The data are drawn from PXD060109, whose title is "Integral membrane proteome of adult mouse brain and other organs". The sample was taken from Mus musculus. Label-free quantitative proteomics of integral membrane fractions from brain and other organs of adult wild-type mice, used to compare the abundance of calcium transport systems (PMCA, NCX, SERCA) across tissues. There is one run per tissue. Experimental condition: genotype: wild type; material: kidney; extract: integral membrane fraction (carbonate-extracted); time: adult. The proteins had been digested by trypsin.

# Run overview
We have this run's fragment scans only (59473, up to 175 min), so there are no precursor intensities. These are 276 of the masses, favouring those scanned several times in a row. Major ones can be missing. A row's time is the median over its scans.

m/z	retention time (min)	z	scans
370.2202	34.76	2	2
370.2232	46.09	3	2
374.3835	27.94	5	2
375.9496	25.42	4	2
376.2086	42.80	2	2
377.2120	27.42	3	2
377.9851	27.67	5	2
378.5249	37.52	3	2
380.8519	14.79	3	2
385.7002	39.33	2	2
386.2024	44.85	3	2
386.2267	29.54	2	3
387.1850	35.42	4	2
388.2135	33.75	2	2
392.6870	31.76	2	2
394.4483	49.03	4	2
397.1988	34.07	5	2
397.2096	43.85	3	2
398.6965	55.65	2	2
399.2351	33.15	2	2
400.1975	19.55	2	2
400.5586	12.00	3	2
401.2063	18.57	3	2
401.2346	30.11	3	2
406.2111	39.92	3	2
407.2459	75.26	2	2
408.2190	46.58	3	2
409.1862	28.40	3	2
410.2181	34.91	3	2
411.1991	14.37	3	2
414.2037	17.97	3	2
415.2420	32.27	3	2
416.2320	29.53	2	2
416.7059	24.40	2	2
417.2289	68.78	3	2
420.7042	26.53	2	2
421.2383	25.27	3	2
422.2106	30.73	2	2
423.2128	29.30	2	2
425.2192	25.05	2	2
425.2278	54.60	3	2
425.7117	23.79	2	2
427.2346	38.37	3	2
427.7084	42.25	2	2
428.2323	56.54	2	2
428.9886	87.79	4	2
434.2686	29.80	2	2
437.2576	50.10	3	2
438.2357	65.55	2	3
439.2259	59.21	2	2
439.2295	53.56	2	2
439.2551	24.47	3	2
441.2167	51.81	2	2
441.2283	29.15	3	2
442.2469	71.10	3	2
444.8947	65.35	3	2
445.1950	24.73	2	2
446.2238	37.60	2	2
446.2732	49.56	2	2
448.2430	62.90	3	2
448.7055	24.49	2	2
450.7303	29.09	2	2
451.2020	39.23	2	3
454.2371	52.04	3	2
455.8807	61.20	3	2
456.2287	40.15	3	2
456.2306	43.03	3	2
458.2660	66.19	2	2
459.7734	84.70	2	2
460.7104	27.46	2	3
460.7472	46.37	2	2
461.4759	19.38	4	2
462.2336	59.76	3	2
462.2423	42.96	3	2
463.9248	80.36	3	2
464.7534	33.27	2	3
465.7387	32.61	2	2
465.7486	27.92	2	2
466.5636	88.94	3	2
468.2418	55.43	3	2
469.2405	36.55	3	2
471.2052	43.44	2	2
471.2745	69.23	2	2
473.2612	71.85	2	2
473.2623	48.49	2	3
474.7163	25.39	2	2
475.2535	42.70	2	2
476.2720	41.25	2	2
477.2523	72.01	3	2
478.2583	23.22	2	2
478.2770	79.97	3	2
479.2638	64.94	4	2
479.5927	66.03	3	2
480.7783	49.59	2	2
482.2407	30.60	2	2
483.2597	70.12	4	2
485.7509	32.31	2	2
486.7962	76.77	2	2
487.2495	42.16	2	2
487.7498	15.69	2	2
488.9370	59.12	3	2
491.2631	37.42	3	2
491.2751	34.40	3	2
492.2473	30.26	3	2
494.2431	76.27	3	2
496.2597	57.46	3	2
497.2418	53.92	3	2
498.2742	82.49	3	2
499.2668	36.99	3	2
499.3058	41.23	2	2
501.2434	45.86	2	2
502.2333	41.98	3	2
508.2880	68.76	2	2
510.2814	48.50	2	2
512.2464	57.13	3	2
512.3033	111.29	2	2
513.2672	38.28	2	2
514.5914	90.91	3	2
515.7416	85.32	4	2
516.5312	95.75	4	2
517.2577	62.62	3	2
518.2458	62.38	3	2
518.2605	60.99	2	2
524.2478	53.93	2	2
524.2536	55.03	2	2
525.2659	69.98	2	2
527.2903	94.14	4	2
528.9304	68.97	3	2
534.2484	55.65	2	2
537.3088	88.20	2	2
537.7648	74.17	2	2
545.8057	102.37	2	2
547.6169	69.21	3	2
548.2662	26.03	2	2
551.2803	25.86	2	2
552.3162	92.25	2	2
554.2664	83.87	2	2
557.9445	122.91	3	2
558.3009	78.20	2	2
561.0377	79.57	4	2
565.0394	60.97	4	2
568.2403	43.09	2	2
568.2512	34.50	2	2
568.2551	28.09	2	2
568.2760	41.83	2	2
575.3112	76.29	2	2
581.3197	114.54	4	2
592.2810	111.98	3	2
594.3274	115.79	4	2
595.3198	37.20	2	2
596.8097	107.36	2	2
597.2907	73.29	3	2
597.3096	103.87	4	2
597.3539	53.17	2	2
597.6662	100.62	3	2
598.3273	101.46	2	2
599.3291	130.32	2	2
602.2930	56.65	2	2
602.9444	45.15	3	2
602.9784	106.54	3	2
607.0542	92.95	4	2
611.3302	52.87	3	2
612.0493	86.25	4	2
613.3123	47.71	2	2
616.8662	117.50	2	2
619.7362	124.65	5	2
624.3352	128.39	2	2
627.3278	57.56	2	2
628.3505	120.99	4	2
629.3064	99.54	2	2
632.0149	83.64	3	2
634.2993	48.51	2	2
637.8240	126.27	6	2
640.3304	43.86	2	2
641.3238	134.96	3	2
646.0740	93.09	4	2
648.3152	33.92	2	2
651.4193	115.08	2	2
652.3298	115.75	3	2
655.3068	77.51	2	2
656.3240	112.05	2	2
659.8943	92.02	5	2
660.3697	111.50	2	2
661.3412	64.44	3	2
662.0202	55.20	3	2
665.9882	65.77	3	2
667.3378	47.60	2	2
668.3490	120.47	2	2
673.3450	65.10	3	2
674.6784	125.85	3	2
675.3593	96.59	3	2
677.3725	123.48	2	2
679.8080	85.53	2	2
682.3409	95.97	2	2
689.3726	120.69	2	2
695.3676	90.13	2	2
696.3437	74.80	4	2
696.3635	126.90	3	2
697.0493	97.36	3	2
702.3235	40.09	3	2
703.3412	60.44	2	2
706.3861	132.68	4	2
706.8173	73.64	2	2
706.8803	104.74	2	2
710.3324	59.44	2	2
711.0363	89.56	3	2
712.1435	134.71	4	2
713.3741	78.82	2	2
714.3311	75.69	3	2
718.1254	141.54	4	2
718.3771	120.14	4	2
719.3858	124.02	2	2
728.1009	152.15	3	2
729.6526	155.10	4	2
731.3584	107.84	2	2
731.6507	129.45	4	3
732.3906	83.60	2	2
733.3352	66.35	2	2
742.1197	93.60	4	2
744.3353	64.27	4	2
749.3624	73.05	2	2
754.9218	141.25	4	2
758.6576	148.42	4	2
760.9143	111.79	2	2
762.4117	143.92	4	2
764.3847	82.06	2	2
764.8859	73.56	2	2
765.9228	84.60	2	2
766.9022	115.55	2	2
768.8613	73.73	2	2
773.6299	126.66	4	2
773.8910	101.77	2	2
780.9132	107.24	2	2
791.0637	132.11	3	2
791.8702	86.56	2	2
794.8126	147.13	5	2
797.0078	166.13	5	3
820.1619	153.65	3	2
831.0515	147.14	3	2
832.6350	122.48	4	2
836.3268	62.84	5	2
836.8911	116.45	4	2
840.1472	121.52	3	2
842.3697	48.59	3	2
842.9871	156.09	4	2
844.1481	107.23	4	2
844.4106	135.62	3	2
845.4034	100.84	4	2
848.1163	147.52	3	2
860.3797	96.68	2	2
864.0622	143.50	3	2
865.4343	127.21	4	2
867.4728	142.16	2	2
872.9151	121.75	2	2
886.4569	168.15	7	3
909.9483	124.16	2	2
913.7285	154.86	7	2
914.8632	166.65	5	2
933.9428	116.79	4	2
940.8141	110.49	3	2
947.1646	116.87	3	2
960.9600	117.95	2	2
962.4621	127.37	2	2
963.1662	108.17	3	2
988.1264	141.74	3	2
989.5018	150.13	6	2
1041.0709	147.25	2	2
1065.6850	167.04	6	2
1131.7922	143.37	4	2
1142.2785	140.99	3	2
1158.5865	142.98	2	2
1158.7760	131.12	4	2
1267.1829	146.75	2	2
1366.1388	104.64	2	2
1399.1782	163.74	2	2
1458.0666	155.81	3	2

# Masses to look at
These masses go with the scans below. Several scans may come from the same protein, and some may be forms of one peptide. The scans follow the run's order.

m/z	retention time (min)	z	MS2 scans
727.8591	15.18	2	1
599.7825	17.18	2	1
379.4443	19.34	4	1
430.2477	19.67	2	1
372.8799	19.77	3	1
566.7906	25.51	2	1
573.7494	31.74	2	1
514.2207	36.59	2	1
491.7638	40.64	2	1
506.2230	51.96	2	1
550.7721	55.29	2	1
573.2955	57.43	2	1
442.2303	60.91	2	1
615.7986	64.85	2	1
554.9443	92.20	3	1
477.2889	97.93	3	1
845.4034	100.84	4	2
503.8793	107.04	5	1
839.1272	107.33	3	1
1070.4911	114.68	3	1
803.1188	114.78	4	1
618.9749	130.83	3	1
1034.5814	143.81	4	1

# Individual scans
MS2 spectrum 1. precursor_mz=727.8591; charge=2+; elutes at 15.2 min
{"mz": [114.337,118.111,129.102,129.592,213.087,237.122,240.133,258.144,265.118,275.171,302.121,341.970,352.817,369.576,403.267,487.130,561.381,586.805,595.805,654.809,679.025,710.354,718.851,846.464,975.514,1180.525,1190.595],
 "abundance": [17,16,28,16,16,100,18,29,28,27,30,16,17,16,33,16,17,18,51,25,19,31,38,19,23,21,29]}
Ions assigned:
  275.171 y2 +QK
  403.267 y3 +K
  846.464 y7
  975.514 y8 +E
  1190.595 y10 +NT
  595.805 y10(2+)
  265.118 b2 +TY
  1180.525 b10
  654.809 b11(2+) +Q
  129.102 y1-H2O
  258.144 y2-NH3
  586.805 y10-H2O(2+)
  237.122 a2
  718.851 precursor-H2O(2+)
Peptide call: TYNTEKAEDKQK
Confidence: 99%
Protein: Transmembrane 9 superfamily member 2 (Tm9sf2, P58021)

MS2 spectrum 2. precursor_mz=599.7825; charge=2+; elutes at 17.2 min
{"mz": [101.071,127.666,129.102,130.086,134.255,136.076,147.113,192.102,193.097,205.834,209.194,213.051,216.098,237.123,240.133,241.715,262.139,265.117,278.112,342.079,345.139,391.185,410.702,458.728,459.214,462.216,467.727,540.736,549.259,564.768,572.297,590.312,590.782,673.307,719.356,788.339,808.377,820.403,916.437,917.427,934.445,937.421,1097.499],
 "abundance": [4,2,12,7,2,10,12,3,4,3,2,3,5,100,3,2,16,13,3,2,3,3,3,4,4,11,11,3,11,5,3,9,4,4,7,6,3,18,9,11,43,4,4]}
Compared with scan 1, the neutral mass is about 256.15 Da lighter. Recurring here: that scan's b2. Shifted by that mass, divided by the ion's charge: that scan's y3 to 147.113 (y1 here), y7 to 590.312 (y5 here), y8 to 719.356 (y6 here), y10 to 934.445 (y8 here), y10(2+) to 467.727 (y8(2+) here).
Ions assigned:
  147.113 y1 +K
  262.139 y2 +D
  391.185 y3 +E
  462.216 y4 +A
  590.312 y5 +K
  719.356 y6 +E
  820.403 y7 +T
  410.702 y7(2+)
  934.445 y8 +N
  467.727 y8(2+)
  1097.499 y9 +Y
  549.259 y9(2+)
  265.117 b2 +TY
  808.377 b7
  937.421 b8 +E
  129.102 y1-H2O
  130.086 y1-NH3
  572.297 y5-H2O
  916.437 y8-H2O
  917.427 y8-NH3
  458.728 y8-H2O(2+)
  459.214 y8-NH3(2+)
  540.736 y9-NH3(2+)
  237.123 a2
  590.782 precursor-H2O(2+)
  216.098 internal NT
  278.112 internal YN
  345.139 internal NTE
  136.076 imm. Y
Peptide call: TYNTEKAEDK
Confidence: 99%
Protein: Transmembrane 9 superfamily member 2 (Tm9sf2, P58021)

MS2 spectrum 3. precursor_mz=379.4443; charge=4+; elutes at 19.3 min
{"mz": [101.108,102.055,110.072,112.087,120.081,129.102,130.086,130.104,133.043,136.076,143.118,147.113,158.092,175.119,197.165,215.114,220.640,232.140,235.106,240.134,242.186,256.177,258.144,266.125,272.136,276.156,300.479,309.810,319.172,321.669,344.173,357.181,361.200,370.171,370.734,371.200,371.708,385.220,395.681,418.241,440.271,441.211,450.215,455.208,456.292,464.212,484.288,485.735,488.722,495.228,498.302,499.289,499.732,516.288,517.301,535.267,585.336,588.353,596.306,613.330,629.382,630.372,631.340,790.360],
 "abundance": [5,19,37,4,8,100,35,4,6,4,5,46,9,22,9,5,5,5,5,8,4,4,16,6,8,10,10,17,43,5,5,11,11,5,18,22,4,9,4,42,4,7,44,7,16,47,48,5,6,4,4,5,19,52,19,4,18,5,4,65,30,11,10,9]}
Ions assigned: no ion series assigned
Peptide call: no reliable match

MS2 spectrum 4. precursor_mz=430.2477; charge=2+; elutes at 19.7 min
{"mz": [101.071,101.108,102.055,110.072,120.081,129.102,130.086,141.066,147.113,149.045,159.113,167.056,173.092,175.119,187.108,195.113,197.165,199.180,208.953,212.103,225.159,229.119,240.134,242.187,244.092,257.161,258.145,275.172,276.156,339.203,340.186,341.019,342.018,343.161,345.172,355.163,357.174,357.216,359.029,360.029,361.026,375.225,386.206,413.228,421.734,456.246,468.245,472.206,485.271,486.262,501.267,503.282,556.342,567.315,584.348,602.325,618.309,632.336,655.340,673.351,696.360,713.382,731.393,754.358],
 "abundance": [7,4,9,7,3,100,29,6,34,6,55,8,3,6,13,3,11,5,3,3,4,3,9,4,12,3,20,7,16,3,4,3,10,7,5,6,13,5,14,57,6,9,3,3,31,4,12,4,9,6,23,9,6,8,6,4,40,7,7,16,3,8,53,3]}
Ions assigned:
  147.113 y1 +K
  276.156 y2 +E
  375.225 y3 +V
  503.282 y4 +Q
  618.309 y5 +D
  731.393 y6 +L
  242.187 b2 +KL
  357.216 b3 +D
  485.271 b4 +Q
  713.382 b6 +VE
  129.102 y1-H2O
  130.086 y1-NH3
  258.145 y2-H2O
  225.159 b2-NH3
  339.203 b3-H2O
  340.186 b3-NH3
  468.245 b4-NH3
  567.315 b5-NH3
  696.360 b6-NH3
  101.108 a1
  421.734 precursor-NH3(2+)
  343.161 internal DQV
  357.174 internal LDQ
  456.246 internal LDQV
  472.206 internal DQVE
  101.071 imm. Q
  102.055 imm. E
Peptide call: KLDQVEK
Confidence: 99%
Protein: ATP synthase peripheral stalk subunit OSCP, mitochondrial (Atp5po, Q9DB20)

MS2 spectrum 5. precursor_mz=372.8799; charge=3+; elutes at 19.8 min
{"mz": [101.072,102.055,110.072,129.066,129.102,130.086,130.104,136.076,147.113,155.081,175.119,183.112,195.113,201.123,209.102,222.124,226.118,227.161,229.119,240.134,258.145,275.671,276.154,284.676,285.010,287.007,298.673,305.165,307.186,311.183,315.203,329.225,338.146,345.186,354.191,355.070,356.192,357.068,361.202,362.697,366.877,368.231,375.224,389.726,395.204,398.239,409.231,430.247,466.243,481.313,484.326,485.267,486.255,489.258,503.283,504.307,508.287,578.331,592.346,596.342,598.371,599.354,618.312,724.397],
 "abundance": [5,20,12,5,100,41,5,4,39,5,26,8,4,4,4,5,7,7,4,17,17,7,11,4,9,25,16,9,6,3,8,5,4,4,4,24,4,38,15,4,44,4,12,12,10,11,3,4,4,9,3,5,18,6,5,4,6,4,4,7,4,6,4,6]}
Relative to scan 4, the neutral mass is about 257.14 Da heavier. Shared peaks include that scan's y1, y2, y3, y4 and y5.
Ions assigned:
  147.113 y1 +K
  276.154 y2 +E
  375.224 y3 +V
  503.283 y4 +Q
  618.312 y5 +D
  430.247 y7(2+) +KL
  258.145 b2 +EK
  129.102 y1-H2O
  130.086 y1-NH3
  485.267 y4-H2O
  486.255 y4-NH3
  240.134 b2-H2O
  368.231 b3-H2O
  481.313 b4-H2O
  596.342 b5-H2O
  298.673 b5-H2O(2+)
  724.397 b6-H2O
  102.055 a1
  366.877 precursor-H2O(3+)
  101.072 imm. Q
  130.104 y1-H2O+i
Peptide call: EKKLDQVEK
Confidence: 99%
Protein: ATP synthase peripheral stalk subunit OSCP, mitochondrial (Atp5po, Q9DB20)

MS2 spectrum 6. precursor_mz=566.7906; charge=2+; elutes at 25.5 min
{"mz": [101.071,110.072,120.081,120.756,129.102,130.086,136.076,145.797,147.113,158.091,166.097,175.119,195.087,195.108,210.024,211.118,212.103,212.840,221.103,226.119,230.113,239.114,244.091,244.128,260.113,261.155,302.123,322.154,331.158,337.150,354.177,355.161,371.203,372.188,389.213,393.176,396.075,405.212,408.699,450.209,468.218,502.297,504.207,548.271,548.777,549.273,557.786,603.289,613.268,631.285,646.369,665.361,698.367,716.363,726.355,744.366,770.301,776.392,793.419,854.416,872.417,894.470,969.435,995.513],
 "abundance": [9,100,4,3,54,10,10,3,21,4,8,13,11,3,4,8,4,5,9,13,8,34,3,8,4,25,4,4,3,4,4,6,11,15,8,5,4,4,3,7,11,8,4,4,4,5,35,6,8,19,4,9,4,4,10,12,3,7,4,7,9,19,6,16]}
Ions assigned:
  147.113 y1 +K
  261.155 y2 +N
  389.213 y3 +Q
  502.297 y4 +L
  665.361 y5 +Y
  793.419 y6 +Q
  894.470 y7 +T
  995.513 y8 +T
  239.114 b2 +HT
  468.218 b4 +TQ
  631.285 b5 +Y
  744.366 b6 +L
  872.417 b7 +Q
  129.102 y1-H2O
  130.086 y1-NH3
  244.128 y2-NH3
  371.203 y3-H2O
  372.188 y3-NH3
  776.392 y6-NH3
  221.103 b2-H2O
  322.154 b3-H2O
  450.209 b4-H2O
  613.268 b5-H2O
  726.355 b6-H2O
  854.416 b7-H2O
  969.435 b8-NH3
  211.118 a2
  603.289 a5
  557.786 precursor-H2O(2+)
  212.103 internal TQ-H2O
  230.113 internal TQ
  331.158 internal TTQ
  393.176 internal TQY
  405.212 internal QYL
  101.071 imm. Q
  110.072 imm. H
  136.076 imm. Y
Peptide call: HTTQYLQNK
Confidence: 99%
Protein: Acyl-coenzyme A amino acid N-acyltransferase 1 (Acnat1, A2AKK5)

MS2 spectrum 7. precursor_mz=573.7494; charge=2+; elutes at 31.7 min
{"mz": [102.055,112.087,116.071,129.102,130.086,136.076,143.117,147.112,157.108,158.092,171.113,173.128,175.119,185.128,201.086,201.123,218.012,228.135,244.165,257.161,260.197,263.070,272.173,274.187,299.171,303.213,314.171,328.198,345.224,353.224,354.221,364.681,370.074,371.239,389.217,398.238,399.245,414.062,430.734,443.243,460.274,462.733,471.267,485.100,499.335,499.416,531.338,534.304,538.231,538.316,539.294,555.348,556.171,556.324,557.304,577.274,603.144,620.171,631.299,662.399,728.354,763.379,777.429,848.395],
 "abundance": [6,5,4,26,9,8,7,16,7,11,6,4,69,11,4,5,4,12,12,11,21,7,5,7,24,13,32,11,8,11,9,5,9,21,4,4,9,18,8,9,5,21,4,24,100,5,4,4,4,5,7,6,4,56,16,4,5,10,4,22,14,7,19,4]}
Ions assigned:
  147.112 y1 +K
  303.213 y2 +R
  499.335 y4 +PV
  662.399 y5 +Y
  777.429 y6 +D
  389.217 y6(2+)
  462.733 y7(2+) +M[Oxidation]
  538.231 y8(2+) +C[Trioxidation]
  370.074 b3 +AC[Trioxidation]M[Oxidation]
  485.100 b4 +D
  129.102 y1-H2O
  130.086 y1-NH3
  430.734 y7-CH4SO(2+)
  414.062 internal C[Trioxidation]M[Oxidation]D
  112.087 imm. R-NH3
  136.076 imm. Y
Peptide call: AC[Trioxidation]M[Oxidation]DYPVRK
Confidence: 90%
Protein: Pituitary tumor-transforming gene 1 protein-interacting protein (Pttg1ip, Q8R143)

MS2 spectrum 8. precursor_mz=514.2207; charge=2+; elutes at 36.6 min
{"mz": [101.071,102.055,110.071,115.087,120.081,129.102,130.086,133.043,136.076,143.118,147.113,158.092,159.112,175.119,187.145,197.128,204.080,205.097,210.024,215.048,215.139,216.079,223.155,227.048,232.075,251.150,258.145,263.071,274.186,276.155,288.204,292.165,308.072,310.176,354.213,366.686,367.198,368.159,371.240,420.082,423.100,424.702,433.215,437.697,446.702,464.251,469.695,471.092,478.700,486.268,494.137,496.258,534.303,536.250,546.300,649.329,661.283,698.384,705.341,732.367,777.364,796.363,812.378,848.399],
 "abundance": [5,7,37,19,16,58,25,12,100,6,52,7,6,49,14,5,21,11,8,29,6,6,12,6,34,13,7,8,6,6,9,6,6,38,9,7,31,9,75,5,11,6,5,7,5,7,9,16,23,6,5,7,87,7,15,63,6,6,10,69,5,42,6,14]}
Ions assigned:
  175.119 y1 +R
  274.186 y2 +V
  371.240 y3 +P
  534.303 y4 +Y
  649.329 y5 +D
  796.363 y6 +M[Oxidation]
  478.700 y7(2+) +C[Carbamidomethyl]
  232.075 b2 +AC[Carbamidomethyl]
  494.137 b4 +M[Oxidation]D
  158.092 y1-NH3
  354.213 y3-NH3
  732.367 y6-CH4SO
  446.702 y7-CH4SO(2+)
  469.695 y7-H2O(2+)
  204.080 a2
  197.128 internal PV
  263.071 internal M[Oxidation]D
  308.072 internal C[Carbamidomethyl]M[Oxidation]
  423.100 internal C[Carbamidomethyl]M[Oxidation]D
  133.043 imm. C(cam)
  136.076 imm. Y
Peptide call: AC[Carbamidomethyl]M[Oxidation]DYPVR
Confidence: 99%
Protein: Pituitary tumor-transforming gene 1 protein-interacting protein (Pttg1ip, Q8R143)

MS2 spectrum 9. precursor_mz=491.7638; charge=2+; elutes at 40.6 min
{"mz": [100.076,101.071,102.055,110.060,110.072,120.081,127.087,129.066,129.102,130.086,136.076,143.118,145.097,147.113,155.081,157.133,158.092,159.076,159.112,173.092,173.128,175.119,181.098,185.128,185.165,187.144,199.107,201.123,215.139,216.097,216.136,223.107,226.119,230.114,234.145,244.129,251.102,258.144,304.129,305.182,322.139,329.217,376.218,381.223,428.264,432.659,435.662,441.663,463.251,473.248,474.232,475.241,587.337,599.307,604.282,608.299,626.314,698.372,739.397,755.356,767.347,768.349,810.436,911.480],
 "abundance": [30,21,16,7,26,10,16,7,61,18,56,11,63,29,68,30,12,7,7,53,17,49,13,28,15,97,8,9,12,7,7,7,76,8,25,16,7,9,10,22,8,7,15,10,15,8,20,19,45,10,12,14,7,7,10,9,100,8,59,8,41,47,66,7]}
Ions assigned:
  147.113 y1 +K
  234.145 y2 +S
  305.182 y3 +A
  376.218 y4 +A
  463.251 y5 +S
  626.314 y6 +Y
  739.397 y7 +L
  810.436 y8 +A
  911.480 y9 +T
  173.092 b2 +AT
  244.129 b3 +A
  129.102 y1-H2O
  130.086 y1-NH3
  608.299 y6-H2O
  155.081 b2-H2O
  226.119 b3-H2O
  145.097 a2
  216.136 a3
  157.133 internal AL-CO
  159.076 internal SA
  185.128 internal AL
  223.107 internal YS-CO
  230.114 internal SAA
  251.102 internal YS
  304.129 internal YSA-H2O
  322.139 internal YSA
  136.076 imm. Y
Peptide call: ATALYSAASK
Confidence: 99%
Protein: ATP synthase peripheral stalk subunit OSCP, mitochondrial (Atp5po, Q9DB20)

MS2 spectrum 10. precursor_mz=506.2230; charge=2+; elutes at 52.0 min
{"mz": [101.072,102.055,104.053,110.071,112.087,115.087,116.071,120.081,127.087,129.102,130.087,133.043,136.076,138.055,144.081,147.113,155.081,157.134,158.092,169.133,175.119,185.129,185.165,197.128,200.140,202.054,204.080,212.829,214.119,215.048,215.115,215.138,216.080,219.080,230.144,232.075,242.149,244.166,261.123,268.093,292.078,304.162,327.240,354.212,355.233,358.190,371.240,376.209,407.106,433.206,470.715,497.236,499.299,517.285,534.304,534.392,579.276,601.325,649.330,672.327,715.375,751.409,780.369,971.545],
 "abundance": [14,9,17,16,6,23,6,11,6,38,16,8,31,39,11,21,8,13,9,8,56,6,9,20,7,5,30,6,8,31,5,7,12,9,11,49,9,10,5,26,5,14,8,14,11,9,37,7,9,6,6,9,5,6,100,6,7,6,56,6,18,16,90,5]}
Relative to scan 8, the neutral mass is about 16.00 Da lighter. Shared peaks include that scan's b2, y1, y3, y4 and y5. Shifted by that mass: scan 8's y6 to 780.369.
Ions assigned:
  175.119 y1 +R
  371.240 y3 +PV
  534.304 y4 +Y
  649.330 y5 +D
  780.369 y6 +M
  232.075 b2 +AC[Carbamidomethyl]
  158.092 y1-NH3
  354.212 y3-NH3
  204.080 a2
  169.133 internal PV-CO
  197.128 internal PV
  261.123 internal YP
  292.078 internal C[Carbamidomethyl]M
  407.106 internal C[Carbamidomethyl]MD
  104.053 imm. M
  112.087 imm. R-NH3
  133.043 imm. C(cam)
  136.076 imm. Y
Peptide call: AC[Carbamidomethyl]MDYPVR
Confidence: 99%
Protein: Pituitary tumor-transforming gene 1 protein-interacting protein (Pttg1ip, Q8R143)

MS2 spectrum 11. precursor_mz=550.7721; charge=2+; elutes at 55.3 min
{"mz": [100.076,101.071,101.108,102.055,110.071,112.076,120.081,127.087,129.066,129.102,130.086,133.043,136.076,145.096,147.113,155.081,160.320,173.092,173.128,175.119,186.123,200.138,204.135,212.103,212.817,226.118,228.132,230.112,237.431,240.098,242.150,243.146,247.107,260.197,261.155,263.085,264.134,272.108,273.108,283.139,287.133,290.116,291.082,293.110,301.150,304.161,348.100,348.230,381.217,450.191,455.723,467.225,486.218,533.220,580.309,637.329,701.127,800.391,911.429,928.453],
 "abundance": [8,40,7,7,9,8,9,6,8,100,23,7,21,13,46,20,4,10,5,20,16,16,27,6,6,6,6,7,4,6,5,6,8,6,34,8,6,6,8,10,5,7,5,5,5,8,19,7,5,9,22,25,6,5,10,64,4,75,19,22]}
Ions assigned:
  175.119 y1 +R
  304.161 y2 +E
  467.225 y3 +Y
  580.309 y4 +I
  637.329 y5 +G
  800.391 y6 +Y
  928.453 y7 +Q
  173.092 b2 +AT
  301.150 b3 +Q
  287.133 y2-NH3
  911.429 y7-NH3
  455.723 y7-H2O(2+)
  155.081 b2-H2O
  283.139 b3-H2O
  145.096 a2
  101.071 imm. Q
  102.055 imm. E
  136.076 imm. Y
Peptide call: ATQYGIYER
Confidence: 99%
Protein: Palmitoyltransferase ZDHHC17 (Zdhhc17, Q80TN5)

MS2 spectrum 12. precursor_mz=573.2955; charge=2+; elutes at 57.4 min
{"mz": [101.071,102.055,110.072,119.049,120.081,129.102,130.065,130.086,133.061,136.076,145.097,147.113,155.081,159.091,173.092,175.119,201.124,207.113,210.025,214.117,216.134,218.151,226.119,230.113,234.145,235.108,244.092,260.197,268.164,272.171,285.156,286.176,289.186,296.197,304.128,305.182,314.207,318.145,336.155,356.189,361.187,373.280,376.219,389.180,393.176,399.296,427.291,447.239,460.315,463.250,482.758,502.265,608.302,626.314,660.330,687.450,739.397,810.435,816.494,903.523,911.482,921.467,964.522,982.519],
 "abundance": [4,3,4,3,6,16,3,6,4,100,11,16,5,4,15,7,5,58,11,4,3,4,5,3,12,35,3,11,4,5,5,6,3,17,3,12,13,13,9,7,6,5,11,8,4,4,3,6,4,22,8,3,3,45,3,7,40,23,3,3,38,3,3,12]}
Compared with scan 9, this peptide measures about 163.06 Da heavier. Recurring here: scan 9's y2, y3, y4, y5, y6, y7, y8 and y9. Moved by the same mass: scan 9's b2 to 336.155 (b3 here).
Ions assigned:
  147.113 y1 +K
  234.145 y2 +S
  305.182 y3 +A
  376.219 y4 +A
  463.250 y5 +S
  626.314 y6 +Y
  739.397 y7 +L
  810.435 y8 +A
  911.482 y9 +T
  982.519 y10 +A
  235.108 b2 +YA
  336.155 b3 +T
  129.102 y1-H2O
  130.086 y1-NH3
  216.134 y2-H2O
  608.302 y6-H2O
  447.239 y9-H2O(2+)
  482.758 y10-H2O(2+)
  318.145 b3-H2O
  389.180 b4-H2O
  502.265 b5-H2O
  207.113 a2
  145.097 internal AT-CO
  155.081 internal AT-H2O
  173.092 internal AT
  230.113 internal SAA
  268.164 internal TAL-H2O
  286.176 internal TAL
  393.176 internal YSAA
  136.076 imm. Y
Peptide call: YATALYSAASK
Confidence: 99%
Protein: ATP synthase peripheral stalk subunit OSCP, mitochondrial (Atp5po, Q9DB20)

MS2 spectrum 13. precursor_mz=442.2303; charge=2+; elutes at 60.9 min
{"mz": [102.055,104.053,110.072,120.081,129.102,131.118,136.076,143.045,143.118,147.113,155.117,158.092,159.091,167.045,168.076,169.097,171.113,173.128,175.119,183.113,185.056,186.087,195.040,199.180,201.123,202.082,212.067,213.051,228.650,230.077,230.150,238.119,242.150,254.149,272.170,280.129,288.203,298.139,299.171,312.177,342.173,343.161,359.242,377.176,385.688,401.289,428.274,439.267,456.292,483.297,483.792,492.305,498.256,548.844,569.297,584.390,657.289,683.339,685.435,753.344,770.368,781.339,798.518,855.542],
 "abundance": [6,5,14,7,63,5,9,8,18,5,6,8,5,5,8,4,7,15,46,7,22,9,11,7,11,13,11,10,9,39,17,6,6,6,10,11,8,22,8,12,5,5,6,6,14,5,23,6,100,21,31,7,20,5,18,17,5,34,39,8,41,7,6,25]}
Ions assigned:
  175.119 y1 +R
  312.177 y2 +H
  498.256 y3 +W
  569.297 y4 +A
  683.339 y5 +N
  342.173 y5(2+)
  770.368 y6 +S
  385.688 y6(2+)
  201.123 b2 +LS
  158.092 y1-NH3
  753.344 y6-NH3
  377.176 y6-NH3(2+)
  183.113 b2-H2O
  298.139 b3-NH3
  173.128 a2
  110.072 imm. H
  159.091 imm. W
Peptide call: LSNAWHR
Confidence: 99%
Protein: Sulfite oxidase, mitochondrial (Suox, Q8R086)

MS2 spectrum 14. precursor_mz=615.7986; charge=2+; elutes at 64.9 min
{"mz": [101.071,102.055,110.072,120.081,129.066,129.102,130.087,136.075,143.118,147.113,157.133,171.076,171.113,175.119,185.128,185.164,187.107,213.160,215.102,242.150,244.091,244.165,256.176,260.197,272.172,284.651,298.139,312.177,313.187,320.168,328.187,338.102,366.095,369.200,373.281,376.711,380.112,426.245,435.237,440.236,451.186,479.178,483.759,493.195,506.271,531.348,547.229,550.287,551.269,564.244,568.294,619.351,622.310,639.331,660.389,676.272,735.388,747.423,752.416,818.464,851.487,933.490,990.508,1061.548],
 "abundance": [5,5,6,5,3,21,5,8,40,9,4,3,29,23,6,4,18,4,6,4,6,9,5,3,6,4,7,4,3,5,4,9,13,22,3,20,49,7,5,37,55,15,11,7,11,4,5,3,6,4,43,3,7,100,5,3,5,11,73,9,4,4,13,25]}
Ions assigned:
  175.119 y1 +R
  312.177 y2 +H
  369.200 y3 +G
  440.236 y4 +A
  568.294 y5 +Q
  284.651 y5(2+)
  639.331 y6 +A
  320.168 y6(2+)
  752.416 y7 +L
  376.711 y7(2+)
  851.487 y8 +V
  426.245 y8(2+)
  483.759 y9(2+) +D
  380.112 b3 +LC[Trioxidation]D
  479.178 b4 +V
  551.269 y5-NH3
  622.310 y6-NH3
  735.388 y7-NH3
  451.186 a4
  129.066 internal AG
  157.133 internal LA-CO
  185.128 internal LA
  185.164 internal VL-CO
  187.107 internal DV-CO
  213.160 internal VL
  215.102 internal DV
  313.187 internal LAQ
  328.187 internal DVL
  366.095 internal C[Trioxidation]DV
  101.071 imm. Q
  110.072 imm. H
Peptide call: LC[Trioxidation]DVLAQAGHR
Confidence: 90%
Protein: Sulfite oxidase, mitochondrial (Suox, Q8R086)

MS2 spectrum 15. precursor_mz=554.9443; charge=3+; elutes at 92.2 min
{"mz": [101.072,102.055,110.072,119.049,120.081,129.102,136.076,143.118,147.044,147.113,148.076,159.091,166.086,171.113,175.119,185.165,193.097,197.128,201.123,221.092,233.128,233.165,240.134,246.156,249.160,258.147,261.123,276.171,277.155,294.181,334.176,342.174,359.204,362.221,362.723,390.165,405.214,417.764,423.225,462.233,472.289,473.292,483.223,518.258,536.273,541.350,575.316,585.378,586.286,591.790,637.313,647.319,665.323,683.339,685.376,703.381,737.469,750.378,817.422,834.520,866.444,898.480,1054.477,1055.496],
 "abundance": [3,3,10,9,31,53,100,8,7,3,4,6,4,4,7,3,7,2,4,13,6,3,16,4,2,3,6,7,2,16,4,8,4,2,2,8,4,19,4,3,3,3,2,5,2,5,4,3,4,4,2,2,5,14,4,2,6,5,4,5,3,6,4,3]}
Ions assigned:
  166.086 y1 +F
  294.181 y2 +K
  423.225 y3 +E
  586.286 y4 +Y
  683.339 y5 +P
  342.174 y5(2+)
  1054.477 y8 +EQN
  591.790 y9(2+) +K
  665.323 y10(2+) +F
  750.378 y12(2+) +GL
  221.092 b2 +YG
  334.176 b3 +L
  866.444 b7
  148.076 y1-H2O
  276.171 y2-H2O
  277.155 y2-NH3
  405.214 y3-H2O
  193.097 a2
  143.118 internal GL-CO
  171.113 internal GL
  233.128 internal PY-CO
  240.134 internal KE-H2O
  258.147 internal KE
  261.123 internal PY
  390.165 internal PYE
  518.258 internal PYEK
  101.072 imm. Q
  102.055 imm. E
  120.081 imm. F
  136.076 imm. Y
Peptide call: YGLFKEQNPYEKF
Confidence: 99%
Protein: Pituitary tumor-transforming gene 1 protein-interacting protein (Pttg1ip, Q8R143)

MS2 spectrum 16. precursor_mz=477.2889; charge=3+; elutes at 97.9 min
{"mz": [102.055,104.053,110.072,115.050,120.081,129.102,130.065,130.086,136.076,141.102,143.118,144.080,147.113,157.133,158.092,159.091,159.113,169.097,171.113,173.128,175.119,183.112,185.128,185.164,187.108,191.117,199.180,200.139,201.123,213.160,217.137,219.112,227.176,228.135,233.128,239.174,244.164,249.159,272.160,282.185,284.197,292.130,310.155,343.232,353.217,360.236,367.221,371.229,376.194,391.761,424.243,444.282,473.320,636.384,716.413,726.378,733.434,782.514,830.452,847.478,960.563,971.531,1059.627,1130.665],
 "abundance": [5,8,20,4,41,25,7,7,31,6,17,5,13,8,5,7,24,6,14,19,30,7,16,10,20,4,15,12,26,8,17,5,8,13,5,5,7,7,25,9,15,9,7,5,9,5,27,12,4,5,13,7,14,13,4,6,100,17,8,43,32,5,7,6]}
Ions assigned:
  175.119 y1 +R
  360.236 y2 +K[Carbamidomethyl]
  473.320 y3 +I
  636.384 y4 +Y
  733.434 y5 +P
  367.221 y5(2+)
  847.478 y6 +N
  424.243 y6(2+)
  960.563 y7 +L
  1059.627 y8 +V
  1130.665 y9 +A
  187.108 b2 +VS
  371.229 b4 +LA
  158.092 y1-NH3
  716.413 y5-NH3
  830.452 y6-NH3
  169.097 b2-H2O
  353.217 b4-H2O
  159.113 a2
  343.232 a4
  143.118 internal AV-CO
  157.133 internal LA-CO
  171.113 internal AV
  173.128 internal SL-CO
  183.112 internal SL-H2O
  185.128 internal LA
  185.164 internal VL-CO
  200.139 internal LN-CO
  201.123 internal SL
  213.160 internal VL
  228.135 internal LN
  272.160 internal SLA
  284.197 internal LAV
  136.076 imm. Y
Peptide call: VSLAVLNPYIK[Carbamidomethyl]R
Confidence: 90%
Protein: ATP synthase peripheral stalk subunit OSCP, mitochondrial (Atp5po, Q9DB20)

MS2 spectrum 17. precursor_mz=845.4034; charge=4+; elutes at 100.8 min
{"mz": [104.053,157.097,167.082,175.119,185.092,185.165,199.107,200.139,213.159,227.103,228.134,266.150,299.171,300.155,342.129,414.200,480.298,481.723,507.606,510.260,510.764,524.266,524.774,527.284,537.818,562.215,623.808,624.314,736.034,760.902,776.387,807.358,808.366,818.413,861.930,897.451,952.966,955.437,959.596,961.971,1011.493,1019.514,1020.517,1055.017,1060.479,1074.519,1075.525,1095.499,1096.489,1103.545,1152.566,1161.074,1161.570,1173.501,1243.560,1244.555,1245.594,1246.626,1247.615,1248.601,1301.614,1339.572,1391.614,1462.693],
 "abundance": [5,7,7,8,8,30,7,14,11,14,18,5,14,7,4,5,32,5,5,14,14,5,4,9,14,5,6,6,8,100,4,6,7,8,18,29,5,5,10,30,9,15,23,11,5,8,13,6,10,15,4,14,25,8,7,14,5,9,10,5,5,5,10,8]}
Ions assigned:
  175.119 y1 +R
  959.596 y8
  480.298 y8(2+)
  537.818 y9(2+) +D
  760.902 y13(2+)
  507.606 y13(3+)
  818.413 y14(2+) +D
  861.930 y15(2+) +S
  897.451 y16(2+) +A
  961.971 y17(2+) +E
  1011.493 y18(2+) +V
  1055.017 y19(2+) +S
  1103.545 y20(2+) +P
  736.034 y20(3+)
  300.155 b3 +IGE
  527.284 b5 +LN
  955.437 b9
  1173.501 b11 +MS
  952.966 y17-H2O(2+)
  510.260 b5-NH3
  1339.572 b13-H2O
  157.097 internal SP-CO
  167.082 internal SP-H2O
  185.092 internal SP
  199.107 internal PE-CO
  200.139 internal LN-CO
  227.103 internal PE
  228.134 internal LN
  342.129 internal PED
  414.200 internal GELN
  562.215 internal PYADD
  104.053 imm. M
Peptide call: IGELNPEDSMSPSVEASDPYADDPIRHPALR
Confidence: 90%
Protein: Sulfite oxidase, mitochondrial (Suox, Q8R086)

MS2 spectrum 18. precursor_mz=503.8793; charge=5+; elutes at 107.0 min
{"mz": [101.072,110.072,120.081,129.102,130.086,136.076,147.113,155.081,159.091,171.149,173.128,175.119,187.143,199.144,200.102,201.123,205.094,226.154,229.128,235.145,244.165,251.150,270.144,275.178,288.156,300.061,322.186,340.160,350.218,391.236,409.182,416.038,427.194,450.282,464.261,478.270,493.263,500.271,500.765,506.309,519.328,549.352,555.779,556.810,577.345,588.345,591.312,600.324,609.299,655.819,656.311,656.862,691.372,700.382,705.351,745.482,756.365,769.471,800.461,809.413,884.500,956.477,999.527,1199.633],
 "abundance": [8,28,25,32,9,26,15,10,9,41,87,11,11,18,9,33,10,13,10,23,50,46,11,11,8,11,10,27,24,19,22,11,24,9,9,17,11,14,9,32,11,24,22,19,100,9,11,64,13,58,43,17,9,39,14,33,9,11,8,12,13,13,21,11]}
Ions assigned:
  147.113 y1 +K
  244.165 y2 +P
  391.236 y3 +F
  519.328 y4 +K
  769.471 y6 +LH
  884.500 y7 +D
  999.527 y8 +D
  500.271 y8(2+)
  556.810 y9(2+) +L
  1199.633 y10 +S
  600.324 y10(2+)
  656.862 y11(2+) +L
  700.382 y12(2+) +S
  251.150 b2 +LH
  350.218 b3 +V
  506.309 b5 +VG
  577.345 b6 +A
  129.102 y1-H2O
  130.086 y1-NH3
  226.154 y2-H2O
  591.312 y10-H2O(2+)
  691.372 y12-H2O(2+)
  493.263 b11-H2O(2+)
  549.352 a6
  155.081 internal PG
  171.149 internal VV-CO
  173.128 internal SL-CO
  199.144 internal VV
  201.123 internal SL
  270.144 internal SLS-H2O
  288.156 internal SLS
  340.160 internal PGGQ
  427.194 internal PGGQS
  101.072 imm. Q
  110.072 imm. H
  120.081 imm. F
Peptide call: LHVVGAPGGQSLSLSLDDLHKFPK
Confidence: 99%
Protein: Sulfite oxidase, mitochondrial (Suox, Q8R086)

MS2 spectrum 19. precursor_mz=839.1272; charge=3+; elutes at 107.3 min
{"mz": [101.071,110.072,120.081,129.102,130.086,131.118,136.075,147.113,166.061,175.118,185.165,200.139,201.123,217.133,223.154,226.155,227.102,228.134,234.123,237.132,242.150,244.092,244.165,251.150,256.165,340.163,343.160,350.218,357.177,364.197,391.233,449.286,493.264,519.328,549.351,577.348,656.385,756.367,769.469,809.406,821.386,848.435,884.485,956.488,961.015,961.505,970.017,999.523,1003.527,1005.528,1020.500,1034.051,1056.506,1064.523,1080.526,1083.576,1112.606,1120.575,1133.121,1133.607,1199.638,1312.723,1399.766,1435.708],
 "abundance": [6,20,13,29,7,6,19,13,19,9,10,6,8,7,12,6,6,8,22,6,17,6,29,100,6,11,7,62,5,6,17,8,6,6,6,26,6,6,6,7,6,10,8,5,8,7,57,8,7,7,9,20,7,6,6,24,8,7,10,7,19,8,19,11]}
The same neutral mass as scan 18, at another charge and at about the same time. Recurring here: that scan's b6, y1, y2, y3, y4, y6, y8 and y10.
Ions assigned:
  147.113 y1 +K
  244.165 y2 +P
  391.233 y3 +F
  519.328 y4 +K
  656.385 y5 +H
  769.469 y6 +L
  999.523 y8 +DD
  1112.606 y9 +L
  1199.638 y10 +S
  1312.723 y11 +L
  1399.766 y12 +S
  970.017 y18(2+)
  1005.528 y19(2+) +A
  1034.051 y20(2+) +G
  1083.576 y21(2+) +V
  1133.121 y22(2+) +V
  251.150 b2 +LH
  350.218 b3 +V
  449.286 b4 +V
  577.348 b6 +GA
  1003.527 b11
  129.102 y1-H2O
  130.086 y1-NH3
  226.155 y2-H2O
  961.015 y18-H2O(2+)
  961.505 y18-NH3(2+)
  493.264 b11-H2O(2+)
  223.154 a2
  549.351 a6
  201.123 internal SL
  228.134 internal VGA
  237.132 internal HV
  256.165 internal VVG
  340.163 internal PGGQ
  101.071 imm. Q
  110.072 imm. H
  120.081 imm. F
Peptide call: LHVVGAPGGQSLSLSLDDLHKFPK
Confidence: 99%
Protein: Sulfite oxidase, mitochondrial (Suox, Q8R086)

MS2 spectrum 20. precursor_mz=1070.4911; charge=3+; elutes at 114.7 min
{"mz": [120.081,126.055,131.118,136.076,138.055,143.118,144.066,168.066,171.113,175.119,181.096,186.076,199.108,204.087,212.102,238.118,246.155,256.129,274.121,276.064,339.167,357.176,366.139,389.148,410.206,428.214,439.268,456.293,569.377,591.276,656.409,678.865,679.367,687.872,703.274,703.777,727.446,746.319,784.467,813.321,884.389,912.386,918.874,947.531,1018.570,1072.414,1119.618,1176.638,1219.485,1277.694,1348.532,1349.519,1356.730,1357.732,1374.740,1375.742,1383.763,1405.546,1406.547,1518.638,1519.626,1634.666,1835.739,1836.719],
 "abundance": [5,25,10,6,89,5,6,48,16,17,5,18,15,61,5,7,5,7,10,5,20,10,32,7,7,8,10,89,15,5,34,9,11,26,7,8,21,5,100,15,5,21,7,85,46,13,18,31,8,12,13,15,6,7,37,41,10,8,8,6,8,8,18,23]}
Ions assigned:
  175.119 y1 +R
  246.155 y2 +A
  456.293 y4 +PL
  569.377 y5 +I
  656.409 y6 +S
  727.446 y7 +A
  784.467 y8 +G
  947.531 y9 +Y
  1018.570 y10 +A
  1119.618 y11 +T
  1176.638 y12 +G
  1277.694 y13 +T
  1374.740 y14 +P
  687.872 y14(2+)
  274.121 b2 +LC[Carbamidomethyl]
  389.148 b3 +D
  813.321 b7
  912.386 b8 +V
  1072.414 b9 +C[Carbamidomethyl]
  1219.485 b10 +F
  1348.532 b11 +E
  1405.546 b12 +G
  703.274 b12(2+)
  1518.638 b13 +L
  1835.739 b16 +DSD
  439.268 y4-NH3
  1356.730 y14-H2O
  678.865 y14-H2O(2+)
  884.389 a8
  143.118 internal GL-CO
  171.113 internal GL
  181.096 internal PT-H2O
  199.108 internal PT
  238.118 internal PTG-H2O
  256.129 internal PTG
  276.064 internal C[Carbamidomethyl]D
  357.176 internal PTGT
  428.214 internal PTGTA
  591.276 internal PTGTAY
  120.081 imm. F
  136.076 imm. Y
  679.367 y14-H2O(2+)+i
  703.777 b12(2+)+i
  1357.732 y14-H2O+i
  1375.742 y14+i
  1406.547 b12+i
Peptide call: LC[Carbamidomethyl]DSEAHVC[Carbamidomethyl]FEGLDSDPTGTAYGASIPLAR
Confidence: 99%
Protein: Sulfite oxidase, mitochondrial (Suox, Q8R086)

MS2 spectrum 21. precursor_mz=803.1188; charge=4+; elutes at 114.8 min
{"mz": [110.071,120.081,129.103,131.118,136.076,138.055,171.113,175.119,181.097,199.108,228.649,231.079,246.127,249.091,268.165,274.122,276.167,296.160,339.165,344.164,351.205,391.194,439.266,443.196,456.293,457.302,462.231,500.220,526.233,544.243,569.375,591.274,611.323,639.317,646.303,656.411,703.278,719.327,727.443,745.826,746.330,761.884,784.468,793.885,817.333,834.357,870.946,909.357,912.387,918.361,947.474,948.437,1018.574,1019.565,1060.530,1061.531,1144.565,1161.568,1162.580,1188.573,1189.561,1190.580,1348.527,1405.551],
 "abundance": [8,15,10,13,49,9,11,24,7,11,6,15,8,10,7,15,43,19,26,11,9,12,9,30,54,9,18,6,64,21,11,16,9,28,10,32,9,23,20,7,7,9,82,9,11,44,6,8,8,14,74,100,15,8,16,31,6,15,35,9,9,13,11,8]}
The same neutral mass as scan 20, at another charge and at about the same time. The peaks in common include that scan's b12(2+), y1, y4, y5, y6, y7, y8 and y10.
Ions assigned:
  175.119 y1 +R
  456.293 y4 +PLA
  228.649 y4(2+)
  569.375 y5 +I
  656.411 y6 +S
  727.443 y7 +A
  784.468 y8 +G
  1018.574 y10 +AY
  274.122 b2 +LC[Carbamidomethyl]
  912.387 b8
  1348.527 b11 +C[Carbamidomethyl]FE
  1405.551 b12 +G
  703.278 b12(2+)
  817.333 b14(2+) +LD
  918.361 b16(2+) +SD
  439.266 y4-NH3
  909.357 b16-H2O(2+)
  246.127 a2
  591.274 internal PTGTAY
  110.071 imm. H
  120.081 imm. F
  136.076 imm. Y
Peptide call: LC[Carbamidomethyl]DSEAHVC[Carbamidomethyl]FEGLDSDPTGTAYGASIPLAR
Confidence: 90%
Protein: Sulfite oxidase, mitochondrial (Suox, Q8R086)

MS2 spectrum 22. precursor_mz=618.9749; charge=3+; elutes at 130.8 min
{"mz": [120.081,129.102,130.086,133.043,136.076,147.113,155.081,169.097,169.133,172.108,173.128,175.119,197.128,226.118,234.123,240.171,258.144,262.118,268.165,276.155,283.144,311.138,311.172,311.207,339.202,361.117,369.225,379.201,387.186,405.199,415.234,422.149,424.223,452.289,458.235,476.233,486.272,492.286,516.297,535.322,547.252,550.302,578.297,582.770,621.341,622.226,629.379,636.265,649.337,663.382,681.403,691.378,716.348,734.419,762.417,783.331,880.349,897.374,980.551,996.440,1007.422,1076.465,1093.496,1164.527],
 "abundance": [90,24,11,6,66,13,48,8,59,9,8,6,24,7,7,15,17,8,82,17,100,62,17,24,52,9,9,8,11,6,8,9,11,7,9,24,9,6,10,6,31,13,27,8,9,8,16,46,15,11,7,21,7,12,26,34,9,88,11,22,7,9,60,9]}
Ions assigned:
  147.113 y1 +K
  276.155 y2 +E
  405.199 y3 +E
  476.233 y4 +A
  636.265 y5 +C[Carbamidomethyl]
  783.331 y6 +F
  897.374 y7 +N
  996.440 y8 +V
  1093.496 y9 +P
  547.252 y9(2+)
  1164.527 y10 +A
  582.770 y10(2+)
  716.348 y13(2+) +PGL
  311.138 b2 +FY
  424.223 b3 +L
  578.297 b5 +PG
  691.378 b6 +L
  762.417 b7 +A
  129.102 y1-H2O
  130.086 y1-NH3
  258.144 y2-H2O
  387.186 y3-H2O
  880.349 y7-NH3
  1076.465 y9-NH3
  283.144 a2
  550.302 a5
  663.382 a6
  734.419 a7
  155.081 internal PG
  169.097 internal AP
  169.133 internal PV-CO
  197.128 internal PV
  234.123 internal NF-CO
  262.118 internal NF
  268.165 internal LPG
  311.172 internal PVN
  339.202 internal PGLA
  361.117 internal C[Carbamidomethyl]AE
  422.149 internal NFC[Carbamidomethyl]
  458.235 internal PVNF
  535.322 internal PGLAPV
  120.081 imm. F
  133.043 imm. C(cam)
  136.076 imm. Y
Peptide call: FYLPGLAPVNFC[Carbamidomethyl]AEEK
Confidence: 99%
Protein: Transmembrane 9 superfamily member 2 (Tm9sf2, P58021)

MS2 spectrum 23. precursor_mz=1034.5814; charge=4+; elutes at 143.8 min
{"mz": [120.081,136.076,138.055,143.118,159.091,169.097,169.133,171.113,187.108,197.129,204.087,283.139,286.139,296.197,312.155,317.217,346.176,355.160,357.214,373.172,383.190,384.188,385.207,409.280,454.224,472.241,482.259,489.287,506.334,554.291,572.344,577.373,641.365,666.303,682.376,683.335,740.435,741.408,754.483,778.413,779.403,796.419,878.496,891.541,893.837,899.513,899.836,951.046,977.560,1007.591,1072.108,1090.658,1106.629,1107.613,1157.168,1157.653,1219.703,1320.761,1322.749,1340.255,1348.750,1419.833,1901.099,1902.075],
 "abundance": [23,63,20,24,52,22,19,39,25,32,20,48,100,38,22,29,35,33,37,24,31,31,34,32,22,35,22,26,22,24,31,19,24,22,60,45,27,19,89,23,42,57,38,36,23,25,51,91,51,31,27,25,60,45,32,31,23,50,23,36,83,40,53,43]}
Ions assigned:
  317.217 y3 +GLK
  754.483 y7
  891.541 y8 +H
  1106.629 y10 +SQ
  1219.703 y11 +L
  1320.761 y12 +T
  1419.833 y13 +V
  1901.099 y18
  951.046 y18(2+)
  1007.591 y19(2+) +L
  1072.108 y20(2+) +E
  1157.168 y22(2+) +GL
  1348.750 y26(2+)
  899.513 y26(3+)
  171.113 b2 +VA
  286.139 b3 +D
  385.207 b4 +V
  472.241 b5 +S
  682.376 b7 +PI
  878.496 b9 +PV
  977.560 b10 +V
  1090.658 b11 +L
  1340.255 y26-NH3(2+)
  454.224 b5-H2O
  1322.749 b13-H2O
  143.118 a2
  357.214 a4
  169.097 internal PA
  169.133 internal PV-CO
  187.108 internal VS
  197.129 internal PV
  283.139 internal PAN
  296.197 internal PVV
  312.155 internal PVD
  373.172 internal ADVS
  383.190 internal PVDA
  384.188 internal PANT
  409.280 internal IPVV
  482.259 internal PVDAV
  506.334 internal PIPVV
  554.291 internal PANTGL
  572.344 internal PVVLY
  136.076 imm. Y
Peptide call: VADVSPIPVVLYSVPANTGLELPVDAVVTLSQHPNIIGLK
Confidence: 99%
Protein: 4-hydroxy-2-oxoglutarate aldolase, mitochondrial (Hoga1, Q9DCU9)

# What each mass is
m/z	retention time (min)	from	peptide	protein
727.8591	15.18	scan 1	TYNTEKAEDKQK	Tm9sf2
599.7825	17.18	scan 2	TYNTEKAEDK	Tm9sf2
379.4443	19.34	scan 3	not assigned	-
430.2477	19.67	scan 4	KLDQVEK	Atp5po
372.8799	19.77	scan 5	EKKLDQVEK	Atp5po
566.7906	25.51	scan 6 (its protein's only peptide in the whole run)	HTTQYLQNK	Acnat1 (rests on one peptide)
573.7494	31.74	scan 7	AC[Trioxidation]M[Oxidation]DYPVRK	Pttg1ip
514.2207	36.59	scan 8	AC[Carbamidomethyl]M[Oxidation]DYPVR	Pttg1ip
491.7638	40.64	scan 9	ATALYSAASK	Atp5po
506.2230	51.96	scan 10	AC[Carbamidomethyl]MDYPVR	Pttg1ip
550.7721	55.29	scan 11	ATQYGIYER	Zdhhc17
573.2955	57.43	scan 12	YATALYSAASK	Atp5po
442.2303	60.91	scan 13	LSNAWHR	Suox
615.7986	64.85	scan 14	LC[Trioxidation]DVLAQAGHR	Suox
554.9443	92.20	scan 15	YGLFKEQNPYEKF	Pttg1ip
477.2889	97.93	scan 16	VSLAVLNPYIK[Carbamidomethyl]R	Atp5po
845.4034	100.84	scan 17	IGELNPEDSMSPSVEASDPYADDPIRHPALR	Suox
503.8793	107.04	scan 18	LHVVGAPGGQSLSLSLDDLHKFPK	Suox
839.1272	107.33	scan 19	LHVVGAPGGQSLSLSLDDLHKFPK	Suox
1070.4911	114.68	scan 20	LC[Carbamidomethyl]DSEAHVC[Carbamidomethyl]FEGLDSDPTGTAYGASIPLAR	Suox
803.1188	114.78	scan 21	LC[Carbamidomethyl]DSEAHVC[Carbamidomethyl]FEGLDSDPTGTAYGASIPLAR	Suox
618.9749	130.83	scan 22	FYLPGLAPVNFC[Carbamidomethyl]AEEK	Tm9sf2
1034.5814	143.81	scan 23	VADVSPIPVVLYSVPANTGLELPVDAVVTLSQHPNIIGLK	Hoga1

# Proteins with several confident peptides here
- Scans 1, 2 and 22: 3 peptides of Transmembrane 9 superfamily member 2 (Tm9sf2, P58021). These scans cover residues 36-51 and 126-137 of its 662 residues.
- Scans 4, 5, 9, 12 and 16: 5 peptides of ATP synthase peripheral stalk subunit OSCP, mitochondrial (Atp5po, Q9DB20). These scans cover residues 41-60 and 74-85 of its 213 residues.
- Scans 7, 8, 10 and 15: 3 peptides of Pituitary tumor-transforming gene 1 protein-interacting protein (Pttg1ip, Q8R143). These scans cover residues 62-70 and 162-174 of its 174 residues.
- Scans 13, 14, 17, 18, 19, 20 and 21: 5 peptides of Sulfite oxidase, mitochondrial (Suox, Q8R086). These scans cover residues 158-188, 233-256, 299-339 and 533-539 of its 546 residues.